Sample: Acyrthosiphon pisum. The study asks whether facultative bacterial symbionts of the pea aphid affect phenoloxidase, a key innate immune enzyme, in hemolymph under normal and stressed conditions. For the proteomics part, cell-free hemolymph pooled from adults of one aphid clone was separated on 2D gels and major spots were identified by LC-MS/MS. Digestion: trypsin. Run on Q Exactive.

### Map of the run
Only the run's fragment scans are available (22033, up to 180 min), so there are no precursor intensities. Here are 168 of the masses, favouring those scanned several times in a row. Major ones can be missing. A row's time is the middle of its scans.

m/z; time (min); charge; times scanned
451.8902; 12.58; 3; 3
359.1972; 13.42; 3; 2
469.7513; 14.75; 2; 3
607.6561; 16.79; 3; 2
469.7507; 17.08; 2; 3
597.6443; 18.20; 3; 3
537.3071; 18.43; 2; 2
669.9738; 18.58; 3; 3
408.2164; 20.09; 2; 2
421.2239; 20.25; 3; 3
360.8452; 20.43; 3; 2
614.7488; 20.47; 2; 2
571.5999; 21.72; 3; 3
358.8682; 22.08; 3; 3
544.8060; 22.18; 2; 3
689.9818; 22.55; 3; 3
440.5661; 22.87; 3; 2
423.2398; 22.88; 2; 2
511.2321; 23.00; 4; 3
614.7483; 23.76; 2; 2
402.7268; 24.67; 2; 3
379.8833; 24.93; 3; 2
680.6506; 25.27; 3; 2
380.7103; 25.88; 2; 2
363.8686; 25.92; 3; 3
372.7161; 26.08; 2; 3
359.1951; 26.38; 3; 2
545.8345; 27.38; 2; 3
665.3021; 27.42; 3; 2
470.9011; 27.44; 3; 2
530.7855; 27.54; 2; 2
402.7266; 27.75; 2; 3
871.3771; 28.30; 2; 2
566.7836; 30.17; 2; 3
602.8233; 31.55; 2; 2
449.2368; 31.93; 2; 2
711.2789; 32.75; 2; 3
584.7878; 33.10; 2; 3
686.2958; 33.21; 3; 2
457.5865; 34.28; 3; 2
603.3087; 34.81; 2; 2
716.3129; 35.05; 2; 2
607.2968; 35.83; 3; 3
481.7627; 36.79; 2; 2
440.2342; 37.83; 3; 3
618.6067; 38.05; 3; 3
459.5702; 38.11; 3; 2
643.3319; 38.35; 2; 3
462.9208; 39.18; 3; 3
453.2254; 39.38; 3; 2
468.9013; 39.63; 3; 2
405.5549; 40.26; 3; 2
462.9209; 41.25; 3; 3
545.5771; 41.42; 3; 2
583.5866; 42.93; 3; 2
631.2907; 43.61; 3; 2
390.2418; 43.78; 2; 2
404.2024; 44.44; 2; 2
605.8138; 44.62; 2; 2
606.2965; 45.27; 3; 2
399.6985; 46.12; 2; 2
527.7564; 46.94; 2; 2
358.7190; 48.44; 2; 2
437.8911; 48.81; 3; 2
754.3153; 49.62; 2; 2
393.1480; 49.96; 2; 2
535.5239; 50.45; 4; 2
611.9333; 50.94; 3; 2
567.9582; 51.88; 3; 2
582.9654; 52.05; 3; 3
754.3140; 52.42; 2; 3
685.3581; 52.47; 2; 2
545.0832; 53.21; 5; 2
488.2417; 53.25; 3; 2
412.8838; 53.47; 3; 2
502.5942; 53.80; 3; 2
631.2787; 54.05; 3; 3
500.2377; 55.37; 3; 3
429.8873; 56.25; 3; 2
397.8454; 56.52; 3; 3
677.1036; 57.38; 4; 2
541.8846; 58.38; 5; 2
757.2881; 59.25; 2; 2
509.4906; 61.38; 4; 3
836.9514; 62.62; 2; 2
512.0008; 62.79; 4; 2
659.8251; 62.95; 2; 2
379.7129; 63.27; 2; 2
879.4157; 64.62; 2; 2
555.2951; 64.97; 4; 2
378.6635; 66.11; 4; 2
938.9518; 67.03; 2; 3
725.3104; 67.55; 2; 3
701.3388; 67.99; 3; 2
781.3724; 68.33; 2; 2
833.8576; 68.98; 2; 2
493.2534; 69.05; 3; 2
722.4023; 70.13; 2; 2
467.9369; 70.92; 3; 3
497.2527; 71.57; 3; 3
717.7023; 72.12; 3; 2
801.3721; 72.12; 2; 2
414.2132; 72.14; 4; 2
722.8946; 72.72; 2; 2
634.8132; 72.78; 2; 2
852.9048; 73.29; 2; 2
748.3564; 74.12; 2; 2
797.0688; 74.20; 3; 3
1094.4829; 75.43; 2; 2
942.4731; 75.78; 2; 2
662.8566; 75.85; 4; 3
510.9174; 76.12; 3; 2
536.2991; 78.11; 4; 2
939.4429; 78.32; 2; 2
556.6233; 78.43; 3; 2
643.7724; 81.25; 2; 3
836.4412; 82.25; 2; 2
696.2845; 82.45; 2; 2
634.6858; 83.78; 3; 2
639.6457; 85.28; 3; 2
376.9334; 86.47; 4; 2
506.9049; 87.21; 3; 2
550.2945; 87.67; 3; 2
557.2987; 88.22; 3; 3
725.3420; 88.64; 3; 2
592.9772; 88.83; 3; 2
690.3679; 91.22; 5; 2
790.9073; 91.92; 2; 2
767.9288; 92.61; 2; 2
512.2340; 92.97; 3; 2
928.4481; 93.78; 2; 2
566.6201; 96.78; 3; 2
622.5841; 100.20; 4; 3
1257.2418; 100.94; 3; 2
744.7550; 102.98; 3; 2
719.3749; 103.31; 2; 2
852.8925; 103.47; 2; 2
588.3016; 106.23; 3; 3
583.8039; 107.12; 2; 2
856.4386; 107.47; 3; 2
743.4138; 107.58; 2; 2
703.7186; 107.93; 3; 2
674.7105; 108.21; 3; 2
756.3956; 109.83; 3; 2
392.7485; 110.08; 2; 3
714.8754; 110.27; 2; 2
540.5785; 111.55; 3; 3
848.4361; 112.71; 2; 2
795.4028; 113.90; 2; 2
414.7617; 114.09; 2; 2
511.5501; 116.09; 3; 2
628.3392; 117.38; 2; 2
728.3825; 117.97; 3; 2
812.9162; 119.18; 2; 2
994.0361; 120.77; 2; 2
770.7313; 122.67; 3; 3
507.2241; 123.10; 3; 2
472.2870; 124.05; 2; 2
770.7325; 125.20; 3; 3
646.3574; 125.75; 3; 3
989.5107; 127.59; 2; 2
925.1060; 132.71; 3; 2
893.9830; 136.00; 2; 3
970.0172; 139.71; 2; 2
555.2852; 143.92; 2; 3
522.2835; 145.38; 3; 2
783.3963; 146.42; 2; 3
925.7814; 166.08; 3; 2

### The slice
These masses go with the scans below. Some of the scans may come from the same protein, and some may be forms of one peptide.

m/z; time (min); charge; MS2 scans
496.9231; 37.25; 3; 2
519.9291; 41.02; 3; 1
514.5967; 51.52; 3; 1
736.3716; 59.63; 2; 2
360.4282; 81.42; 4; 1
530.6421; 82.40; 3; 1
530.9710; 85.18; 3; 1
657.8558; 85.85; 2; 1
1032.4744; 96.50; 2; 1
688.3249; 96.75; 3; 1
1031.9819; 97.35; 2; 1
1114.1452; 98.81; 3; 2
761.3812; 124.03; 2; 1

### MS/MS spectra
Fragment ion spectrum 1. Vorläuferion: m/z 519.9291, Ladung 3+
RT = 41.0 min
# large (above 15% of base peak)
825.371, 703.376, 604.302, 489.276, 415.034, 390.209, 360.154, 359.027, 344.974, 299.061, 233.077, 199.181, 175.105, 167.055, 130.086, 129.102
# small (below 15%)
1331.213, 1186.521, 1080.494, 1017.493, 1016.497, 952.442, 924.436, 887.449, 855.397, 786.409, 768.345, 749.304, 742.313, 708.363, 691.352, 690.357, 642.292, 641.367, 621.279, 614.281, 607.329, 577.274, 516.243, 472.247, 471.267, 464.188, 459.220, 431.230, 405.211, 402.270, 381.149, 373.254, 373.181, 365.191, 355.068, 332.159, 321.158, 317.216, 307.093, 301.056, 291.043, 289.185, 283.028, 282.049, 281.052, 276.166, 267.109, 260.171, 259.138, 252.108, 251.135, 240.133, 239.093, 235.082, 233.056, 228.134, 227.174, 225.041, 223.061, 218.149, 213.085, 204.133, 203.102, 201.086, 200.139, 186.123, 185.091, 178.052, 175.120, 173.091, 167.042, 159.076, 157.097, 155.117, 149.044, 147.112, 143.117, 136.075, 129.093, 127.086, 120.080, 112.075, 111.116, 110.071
Proposed peptide: ILNHETM(+15.99)VDVNTR
How sure: secure, 99%
Next best: n/a
From: RNA helicase (A0A8R2A5E2)
Matched peaks:
  110.071 immonium H
  175.120 y1
  199.181 a2
  227.174 b2
  259.138 y2-NH3
  276.166 y2
  365.191 int. LNH
  373.181 y3-NH3
  381.149 int. NHE
  390.209 y3
  471.267 y4-H2O
  472.247 y4-NH3
  489.276 y4
  604.302 y5
  607.329 b5
  690.357 b6-H2O
  703.376 y6
  708.363 b6
  786.409 y7-CH4SO
  855.397 b7
  887.449 y8-CH4SO
  1016.497 y9-CH4SO
  1017.493 y9-CH4SO+i
  1080.494 y9

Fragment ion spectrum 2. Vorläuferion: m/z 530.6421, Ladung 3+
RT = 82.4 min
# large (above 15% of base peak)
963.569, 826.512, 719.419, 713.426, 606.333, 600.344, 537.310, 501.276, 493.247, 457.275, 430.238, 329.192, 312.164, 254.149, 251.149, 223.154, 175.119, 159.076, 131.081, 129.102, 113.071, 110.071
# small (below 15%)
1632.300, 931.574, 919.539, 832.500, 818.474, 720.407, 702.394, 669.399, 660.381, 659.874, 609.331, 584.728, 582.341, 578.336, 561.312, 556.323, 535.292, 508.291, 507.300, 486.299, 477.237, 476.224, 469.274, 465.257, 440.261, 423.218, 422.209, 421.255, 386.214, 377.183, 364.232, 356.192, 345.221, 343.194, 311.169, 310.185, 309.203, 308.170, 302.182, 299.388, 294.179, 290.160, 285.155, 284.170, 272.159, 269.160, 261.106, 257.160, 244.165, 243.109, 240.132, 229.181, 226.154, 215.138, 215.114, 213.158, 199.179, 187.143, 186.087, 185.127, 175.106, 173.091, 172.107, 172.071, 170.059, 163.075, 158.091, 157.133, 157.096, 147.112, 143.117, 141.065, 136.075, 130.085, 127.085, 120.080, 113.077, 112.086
Proposed peptide: GTLANGIHILVATPGR
How sure: secure, 99%
Next best: n/a
From: RNA helicase (A0A8R2A5E2)
Matched peaks:
  110.071 immonium H
  112.086 immonium R-NH3
  131.081 a2
  141.065 b2-H2O
  157.133 int. LA-CO
  158.091 y1-NH3
  159.076 b2
  172.071 int. NG
  173.091 int. AT
  175.119 y1
  185.127 int. LA
  186.087 int. AN
  187.143 int. TL-CO
  213.158 int. LV
  215.114 y2-NH3
  215.138 int. TL
  223.154 int. IH-CO
  243.109 int. ANG
  244.165 a3
  251.149 int. IH
  254.149 b3-H2O
  272.159 b3
  285.155 int. NGI
  308.170 int. GIH
  312.164 y3-NH3
  329.192 y3
  343.194 b4
  356.192 int. LANG
  364.232 int. IHI
  421.255 int. GIHI
  430.238 y4
  501.276 y5
  600.344 y6
  609.331 b7-H2O
  659.874 y13^2
  660.381 y13^2+i
  713.426 y7
  826.512 y8
  963.569 y9

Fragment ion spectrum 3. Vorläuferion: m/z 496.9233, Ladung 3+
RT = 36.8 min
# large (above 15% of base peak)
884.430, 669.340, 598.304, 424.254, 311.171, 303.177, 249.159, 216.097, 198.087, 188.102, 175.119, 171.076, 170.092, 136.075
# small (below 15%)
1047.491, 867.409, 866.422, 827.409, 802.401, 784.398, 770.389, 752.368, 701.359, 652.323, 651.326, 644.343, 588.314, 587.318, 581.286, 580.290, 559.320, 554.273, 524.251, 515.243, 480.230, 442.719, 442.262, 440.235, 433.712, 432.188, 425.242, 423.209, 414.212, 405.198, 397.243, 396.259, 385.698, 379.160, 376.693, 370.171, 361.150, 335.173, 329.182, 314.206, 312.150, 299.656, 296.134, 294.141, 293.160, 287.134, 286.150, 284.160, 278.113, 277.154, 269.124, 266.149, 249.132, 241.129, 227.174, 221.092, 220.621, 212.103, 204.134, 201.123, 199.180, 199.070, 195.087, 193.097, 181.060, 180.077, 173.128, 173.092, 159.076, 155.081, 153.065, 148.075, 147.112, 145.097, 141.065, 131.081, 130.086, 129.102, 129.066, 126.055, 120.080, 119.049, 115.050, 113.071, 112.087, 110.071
Proposed peptide: QSILYGGTATGHQR
How sure: secure, 99%
Next best: n/a
From: RNA helicase (A0A8R2A5E2)
Matched peaks:
  110.071 immonium H
  112.087 immonium R-NH3
  115.050 int. GG
  131.081 int. GT-CO
  136.075 immonium Y
  141.065 int. GT-H2O
  145.097 int. TA-CO
  155.081 int. TA-H2O
  159.076 int. GT
  173.092 int. TA
  173.128 int. SI-CO
  175.119 y1
  188.102 a2
  193.097 int. YG-CO
  195.087 int. GH
  198.087 b2-H2O
  199.070 b2-NH3
  199.180 int. IL-CO
  201.123 int. SI
  216.097 b2
  220.621 y3^2
  221.092 int. YG
  227.174 int. IL
  249.132 y4^2
  249.159 int. LY-CO
  277.154 int. LY
  278.113 int. YGG
  286.150 y2-NH3
  287.134 int. GGTA
  296.134 int. TGH
  299.656 y5^2
  303.177 y2
  311.171 b3-H2O
  314.206 int. SIL
  329.182 b3
  335.173 y6^2
  376.693 y7-H2O^2
  379.160 int. YGGT
  385.698 y7^2
  414.212 y8^2
  423.209 y3-NH3
  424.254 b4-H2O
  425.242 b4-NH3
  433.712 y9-H2O^2
  440.235 y3
  442.262 b4
  442.719 y9^2
  480.230 y4-NH3
  515.243 y10-H2O^2
  524.251 y10^2
  580.290 y5-H2O
  587.318 b5-H2O
  598.304 y5
  644.343 b6-H2O
  651.326 y6-H2O
  669.340 y6
  701.359 b7-H2O
  770.389 y7
  802.401 b8-H2O
  827.409 y8
  866.422 y9-H2O
  867.409 y9-NH3
  884.430 y9
  1047.491 y10

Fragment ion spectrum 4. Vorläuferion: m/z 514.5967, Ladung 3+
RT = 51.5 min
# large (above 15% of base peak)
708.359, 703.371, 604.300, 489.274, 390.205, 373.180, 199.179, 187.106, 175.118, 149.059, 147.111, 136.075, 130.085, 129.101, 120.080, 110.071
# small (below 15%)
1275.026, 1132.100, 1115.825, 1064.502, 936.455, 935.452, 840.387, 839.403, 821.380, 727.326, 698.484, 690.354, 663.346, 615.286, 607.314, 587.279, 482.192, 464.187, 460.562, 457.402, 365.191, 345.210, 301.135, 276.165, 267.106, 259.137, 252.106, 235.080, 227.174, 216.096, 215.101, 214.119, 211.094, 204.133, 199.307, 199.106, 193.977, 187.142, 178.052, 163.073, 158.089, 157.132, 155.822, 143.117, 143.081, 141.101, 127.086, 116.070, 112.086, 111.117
Relative to scan 1, the neutral mass is about 16.00 Da lighter. The peaks in common include scan 1's b5, b6, y1, y2, y3, y4, y5 and y6. Moved by the same mass: scan 1's b7 to 839.403, y9 to 1064.502.
Proposed peptide: ILNHETMVDVNTR
How sure: secure, 99%
Next best: n/a
From: RNA helicase (A0A8R2A5E2)
Matched peaks:
  110.071 immonium H
  112.086 immonium R-NH3
  158.089 y1-NH3
  175.118 y1
  187.106 int. VD-CO
  199.179 a2
  214.119 int. VN
  215.101 int. VD
  216.096 int. NT
  227.174 b2
  252.106 int. NH
  259.137 y2-NH3
  267.106 int. HE
  276.165 y2
  365.191 int. LNH
  373.180 y3-NH3
  390.205 y3
  482.192 int. NHET
  489.274 y4
  587.279 y5-NH3
  604.300 y5
  607.314 b5
  690.354 b6-H2O
  703.371 y6
  708.359 b6
  821.380 b7-H2O
  839.403 b7
  935.452 y8
  936.455 y8+i
  1064.502 y9

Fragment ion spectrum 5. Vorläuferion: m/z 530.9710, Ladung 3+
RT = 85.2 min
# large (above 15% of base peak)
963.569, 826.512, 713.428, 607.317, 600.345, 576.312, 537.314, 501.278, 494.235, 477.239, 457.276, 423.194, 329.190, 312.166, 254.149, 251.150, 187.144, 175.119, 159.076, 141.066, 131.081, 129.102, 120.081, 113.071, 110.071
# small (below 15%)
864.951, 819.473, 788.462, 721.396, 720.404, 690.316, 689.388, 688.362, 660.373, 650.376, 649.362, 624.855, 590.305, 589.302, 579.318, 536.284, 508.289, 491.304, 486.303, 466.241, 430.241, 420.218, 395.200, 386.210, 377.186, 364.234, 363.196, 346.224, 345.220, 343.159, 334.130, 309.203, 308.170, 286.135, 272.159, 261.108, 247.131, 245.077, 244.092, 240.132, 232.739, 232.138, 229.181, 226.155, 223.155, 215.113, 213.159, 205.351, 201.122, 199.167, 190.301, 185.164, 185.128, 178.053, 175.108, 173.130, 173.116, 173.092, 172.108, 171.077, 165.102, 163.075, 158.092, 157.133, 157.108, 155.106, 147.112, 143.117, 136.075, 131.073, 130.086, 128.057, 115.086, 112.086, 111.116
Against scan 2, the neutral mass is about 0.99 Da heavier. Recurring here: scan 2's y1, y3, y4, y5, y6, y7, y8 and y9. Shifted by that mass, divided by the ion's charge: that scan's y13^2 to 660.373.
Proposed peptide: GTLAN(+0.98)GIHILVATPGR
How sure: probable, 90%
Next best: n/a
From: RNA helicase (A0A8R2A5E2)
Matched peaks:
  110.071 immonium H
  112.086 immonium R-NH3
  131.081 a2
  141.066 b2-H2O
  157.108 y1-H2O
  157.133 int. LA-CO
  158.092 y1-NH3
  159.076 b2
  165.102 y3^2
  173.092 int. AT
  175.119 y1
  185.128 int. LA
  185.164 int. LV-CO
  213.159 int. LV
  215.113 y2-NH3
  223.155 int. IH-CO
  232.138 y2
  244.092 int. AN(+0.98)G
  251.150 int. IH
  254.149 b3-H2O
  272.159 b3
  308.170 int. GIH
  312.166 y3-NH3
  329.190 y3
  364.234 int. IHI
  423.194 int. N(+0.98)GIH
  430.241 y4
  501.278 y5
  600.345 y6
  624.855 y12^2
  660.373 y13^2
  713.428 y7
  826.512 y8
  963.569 y9

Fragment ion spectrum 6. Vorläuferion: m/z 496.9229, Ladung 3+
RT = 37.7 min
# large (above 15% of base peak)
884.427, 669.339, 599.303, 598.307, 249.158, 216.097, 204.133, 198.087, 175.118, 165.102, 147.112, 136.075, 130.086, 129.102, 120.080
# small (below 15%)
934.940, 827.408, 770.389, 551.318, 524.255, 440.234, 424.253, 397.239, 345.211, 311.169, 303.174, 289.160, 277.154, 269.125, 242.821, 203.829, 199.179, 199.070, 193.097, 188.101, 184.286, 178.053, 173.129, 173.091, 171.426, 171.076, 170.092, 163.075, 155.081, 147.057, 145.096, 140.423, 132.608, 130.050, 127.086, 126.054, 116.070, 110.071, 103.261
The same precursor as scan 3. Recurring here: that scan's y2, y3, y5, y6, y7, y8, y9 and y10^2.
Proposed peptide: QSILYGGTATGHQR
How sure: secure, 99%
Next best: n/a
From: RNA helicase (A0A8R2A5E2)
Matched peaks:
  110.071 immonium H
  136.075 immonium Y
  145.096 int. TA-CO
  155.081 int. TA-H2O
  173.091 int. TA
  175.118 y1
  188.101 a2
  198.087 b2-H2O
  199.070 b2-NH3
  216.097 b2
  249.158 int. LY-CO
  277.154 int. LY
  303.174 y2
  311.169 b3-H2O
  424.253 b4-H2O
  440.234 y3
  524.255 y10^2
  598.307 y5
  669.339 y6
  770.389 y7
  827.408 y8
  884.427 y9

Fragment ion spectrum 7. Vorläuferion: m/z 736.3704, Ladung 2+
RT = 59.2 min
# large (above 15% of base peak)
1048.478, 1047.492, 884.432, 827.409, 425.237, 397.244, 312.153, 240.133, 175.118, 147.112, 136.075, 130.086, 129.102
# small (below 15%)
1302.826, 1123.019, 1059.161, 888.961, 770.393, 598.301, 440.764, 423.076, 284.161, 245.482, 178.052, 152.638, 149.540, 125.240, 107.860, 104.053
Compared with scan 6, this peptide measures about 17.02 Da lighter. The peaks in common include scan 6's y1, y5, y7, y8 and y9.
Proposed peptide: (-17.03)-QSILYGGTATGHQR
How sure: secure, 99%
Next best: n/a
From: RNA helicase (A0A8R2A5E2)
Matched peaks:
  136.075 immonium Y
  175.118 y1
  284.161 a3
  312.153 b3
  397.244 a4
  425.237 b4
  598.301 y5
  770.393 y7
  827.409 y8
  884.432 y9
  1047.492 y10

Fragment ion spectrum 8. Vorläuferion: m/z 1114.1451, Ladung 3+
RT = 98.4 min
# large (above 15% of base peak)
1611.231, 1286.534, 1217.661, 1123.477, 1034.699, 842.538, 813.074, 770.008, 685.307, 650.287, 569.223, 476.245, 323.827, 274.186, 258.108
Proposed peptide: QAEQEVPSFLDGAGGSYGGDSYGGSSNAC(+71.04)SDVR as its M+2 isotope
How sure: uncertain, 60%
Next best: something unlisted - uncertain, 40%
From: RNA helicase (A0A8R2A5E2), if the peptide is right
Matched peaks:
  258.108 int. EQ
  274.186 y2
  476.245 y4
  569.223 b5-NH3
  650.287 y5
  685.307 b6
  1123.477 y11
  1286.534 y12

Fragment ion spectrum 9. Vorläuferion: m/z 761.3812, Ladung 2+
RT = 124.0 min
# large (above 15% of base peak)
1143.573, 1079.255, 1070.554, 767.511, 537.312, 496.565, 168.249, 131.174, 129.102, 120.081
Proposed peptide: KYSAIYGRFDC(+71.04)K
How sure: outside chance, 35%
Next best: something unlisted - favoured, 65%
From: NGFI-A-binding protein homolog (A0A8R2A8W2), if the peptide is right
Matched peaks:
  120.081 immonium F
  129.102 y1-H2O
  1143.573 y9

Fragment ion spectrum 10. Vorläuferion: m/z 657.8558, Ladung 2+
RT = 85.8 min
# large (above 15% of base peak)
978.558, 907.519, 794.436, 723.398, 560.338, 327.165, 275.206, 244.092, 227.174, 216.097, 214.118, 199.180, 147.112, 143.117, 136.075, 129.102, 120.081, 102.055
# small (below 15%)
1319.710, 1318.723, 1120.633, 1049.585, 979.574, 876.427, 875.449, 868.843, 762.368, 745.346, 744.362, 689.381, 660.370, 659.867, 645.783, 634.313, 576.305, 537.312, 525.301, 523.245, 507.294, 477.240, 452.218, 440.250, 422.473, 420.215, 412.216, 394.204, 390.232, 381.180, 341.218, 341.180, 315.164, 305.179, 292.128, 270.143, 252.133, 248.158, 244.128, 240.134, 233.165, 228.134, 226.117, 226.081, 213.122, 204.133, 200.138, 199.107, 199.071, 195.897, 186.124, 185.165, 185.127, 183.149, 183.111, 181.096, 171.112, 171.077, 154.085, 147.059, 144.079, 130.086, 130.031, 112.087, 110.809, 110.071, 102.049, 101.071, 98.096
Proposed peptide: (+42.01)-AVNLLQTNNTGK
How sure: probable, 90%
Next best: n/a
From: type I protein arginine methyltransferase (A0A8R1W0C2)
Matched peaks:
  101.071 immonium Q
  129.102 y1-H2O
  130.086 y1-NH3
  147.112 y1
  185.127 a2
  186.124 y2-H2O
  204.133 y2
  213.122 b2
  305.179 y3
  327.165 b3
  440.250 b4
  634.313 y6
  744.362 y7-H2O
  745.346 y7-NH3
  762.368 y7
  875.449 y8

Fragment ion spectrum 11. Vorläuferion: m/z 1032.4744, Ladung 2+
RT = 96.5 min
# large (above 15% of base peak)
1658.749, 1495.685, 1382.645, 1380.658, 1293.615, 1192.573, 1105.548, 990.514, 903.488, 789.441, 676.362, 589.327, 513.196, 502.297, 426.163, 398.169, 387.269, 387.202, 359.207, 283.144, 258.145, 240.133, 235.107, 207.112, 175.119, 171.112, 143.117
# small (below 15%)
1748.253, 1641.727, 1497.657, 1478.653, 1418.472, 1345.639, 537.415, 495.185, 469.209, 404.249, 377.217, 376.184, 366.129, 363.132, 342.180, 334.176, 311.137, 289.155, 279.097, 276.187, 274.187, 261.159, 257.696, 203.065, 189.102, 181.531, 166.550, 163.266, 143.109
Proposed peptide: AVSFYDSTSDSNLSSDLVR as its M+1 isotope
How sure: probable, 90%
Next best: n/a
From: RNA helicase (A0A8R2A5E2)
Matched peaks:
  143.117 a2
  171.112 b2
  175.119 y1
  203.065 int. DS
  207.112 int. SF-CO
  235.107 int. SF
  240.133 b3-H2O
  258.145 b3
  274.187 y2
  279.097 int. YD
  283.144 int. FY-CO
  311.137 int. FY
  334.176 int. VSF
  366.129 int. YDS
  387.202 b4-H2O
  387.269 y3
  398.169 int. SFY
  426.163 int. FYD
  502.297 y4
  513.196 int. SFYD
  589.327 y5
  676.362 y6
  789.441 y7
  903.488 y8
  990.514 y9
  1105.548 y10
  1192.573 y11
  1293.615 y12
  1380.658 y13
  1478.653 y14-NH3
  1495.685 y14
  1641.727 y15-NH3
  1658.749 y15

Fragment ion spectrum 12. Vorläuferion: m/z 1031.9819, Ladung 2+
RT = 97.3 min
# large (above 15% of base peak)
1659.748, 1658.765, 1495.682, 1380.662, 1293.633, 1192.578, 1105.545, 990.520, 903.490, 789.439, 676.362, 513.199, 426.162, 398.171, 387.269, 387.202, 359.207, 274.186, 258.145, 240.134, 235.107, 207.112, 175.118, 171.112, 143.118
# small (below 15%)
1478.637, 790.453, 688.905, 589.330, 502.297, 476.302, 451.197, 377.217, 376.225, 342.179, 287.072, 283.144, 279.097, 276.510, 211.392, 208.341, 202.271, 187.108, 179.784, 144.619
Proposed peptide: AVSFYDSTSDSNLSSDLVR
How sure: secure, 99%
Next best: n/a
From: RNA helicase (A0A8R2A5E2)
Matched peaks:
  143.118 a2
  171.112 b2
  175.118 y1
  187.108 int. VS
  207.112 int. SF-CO
  235.107 int. SF
  240.134 b3-H2O
  258.145 b3
  274.186 y2
  279.097 int. YD
  387.202 b4-H2O
  387.269 y3
  398.171 int. SFY
  426.162 int. FYD
  502.297 y4
  513.199 int. SFYD
  589.330 y5
  676.362 y6
  789.439 y7
  903.490 y8
  990.520 y9
  1105.545 y10
  1192.578 y11
  1293.633 y12
  1380.662 y13
  1495.682 y14
  1658.765 y15

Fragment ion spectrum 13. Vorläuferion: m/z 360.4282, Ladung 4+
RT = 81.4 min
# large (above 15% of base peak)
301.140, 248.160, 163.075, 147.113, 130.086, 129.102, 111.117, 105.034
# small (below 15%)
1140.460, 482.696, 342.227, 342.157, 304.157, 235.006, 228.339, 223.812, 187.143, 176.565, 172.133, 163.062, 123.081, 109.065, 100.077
Proposed peptide: not identified

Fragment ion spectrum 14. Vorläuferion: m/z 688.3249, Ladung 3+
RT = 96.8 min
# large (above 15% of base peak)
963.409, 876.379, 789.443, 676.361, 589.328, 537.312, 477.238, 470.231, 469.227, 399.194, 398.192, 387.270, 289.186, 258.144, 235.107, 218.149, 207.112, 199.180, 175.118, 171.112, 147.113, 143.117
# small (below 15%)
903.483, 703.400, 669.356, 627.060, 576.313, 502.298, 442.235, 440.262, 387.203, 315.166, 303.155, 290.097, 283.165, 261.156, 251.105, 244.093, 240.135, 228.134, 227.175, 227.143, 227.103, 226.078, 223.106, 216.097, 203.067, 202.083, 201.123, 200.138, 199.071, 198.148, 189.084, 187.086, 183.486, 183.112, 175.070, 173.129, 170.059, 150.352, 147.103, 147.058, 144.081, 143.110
Same neutral mass as scan 12, in a different charge state. Shared peaks include that scan's b3, y1, y3, y4, y5, y6, y7 and y8.
Proposed peptide: AVSFYDSTSDSNLSSDLVR
How sure: secure, 99%
Next best: n/a
From: RNA helicase (A0A8R2A5E2)
Matched peaks:
  143.117 a2
  171.112 b2
  175.118 y1
  240.135 b3-H2O
  258.144 b3
  290.097 int. SDS
  315.166 int. SNL
  387.203 b4-H2O
  387.270 y3
  502.298 y4
  589.328 y5
  676.361 y6
  789.443 y7
  903.483 y8

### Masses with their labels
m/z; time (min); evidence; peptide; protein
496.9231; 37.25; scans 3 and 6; QSILYGGTATGHQR; RNA helicase (A0A8R2A5E2)
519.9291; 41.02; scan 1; ILNHETM(+15.99)VDVNTR; RNA helicase (A0A8R2A5E2)
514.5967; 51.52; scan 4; ILNHETMVDVNTR; RNA helicase (A0A8R2A5E2)
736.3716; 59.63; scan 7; (-17.03)-QSILYGGTATGHQR; RNA helicase (A0A8R2A5E2)
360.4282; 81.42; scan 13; not assigned; -
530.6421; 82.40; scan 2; GTLANGIHILVATPGR; RNA helicase (A0A8R2A5E2)
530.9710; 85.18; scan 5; GTLAN(+0.98)GIHILVATPGR; RNA helicase (A0A8R2A5E2)
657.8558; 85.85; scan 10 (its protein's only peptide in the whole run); (+42.01)-AVNLLQTNNTGK; type I protein arginine methyltransferase (A0A8R1W0C2) (rests on one peptide)
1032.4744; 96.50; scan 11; AVSFYDSTSDSNLSSDLVR as its M+1 isotope; RNA helicase (A0A8R2A5E2)
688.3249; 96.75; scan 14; AVSFYDSTSDSNLSSDLVR; RNA helicase (A0A8R2A5E2)
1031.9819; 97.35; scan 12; AVSFYDSTSDSNLSSDLVR; RNA helicase (A0A8R2A5E2)
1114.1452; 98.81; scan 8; QAEQEVPSFLDGAGGSYGGDSYGGSSNAC(+71.04)SDVR as its M+2 isotope (uncertain); RNA helicase (A0A8R2A5E2), if the peptide is right
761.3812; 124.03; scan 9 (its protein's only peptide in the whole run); KYSAIYGRFDC(+71.04)K (only a guess); NGFI-A-binding protein homolog (A0A8R2A8W2), if the peptide is right (rests on one peptide)

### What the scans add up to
- Scans 1, 2, 3, 4, 5, 6, 7, 11, 12 and 14: 4 peptides of RNA helicase (A0A8R2A5E2). These scans cover residues 269-298, 336-348 and 514-532 of its 579 residues. Scan 8 may belong here too.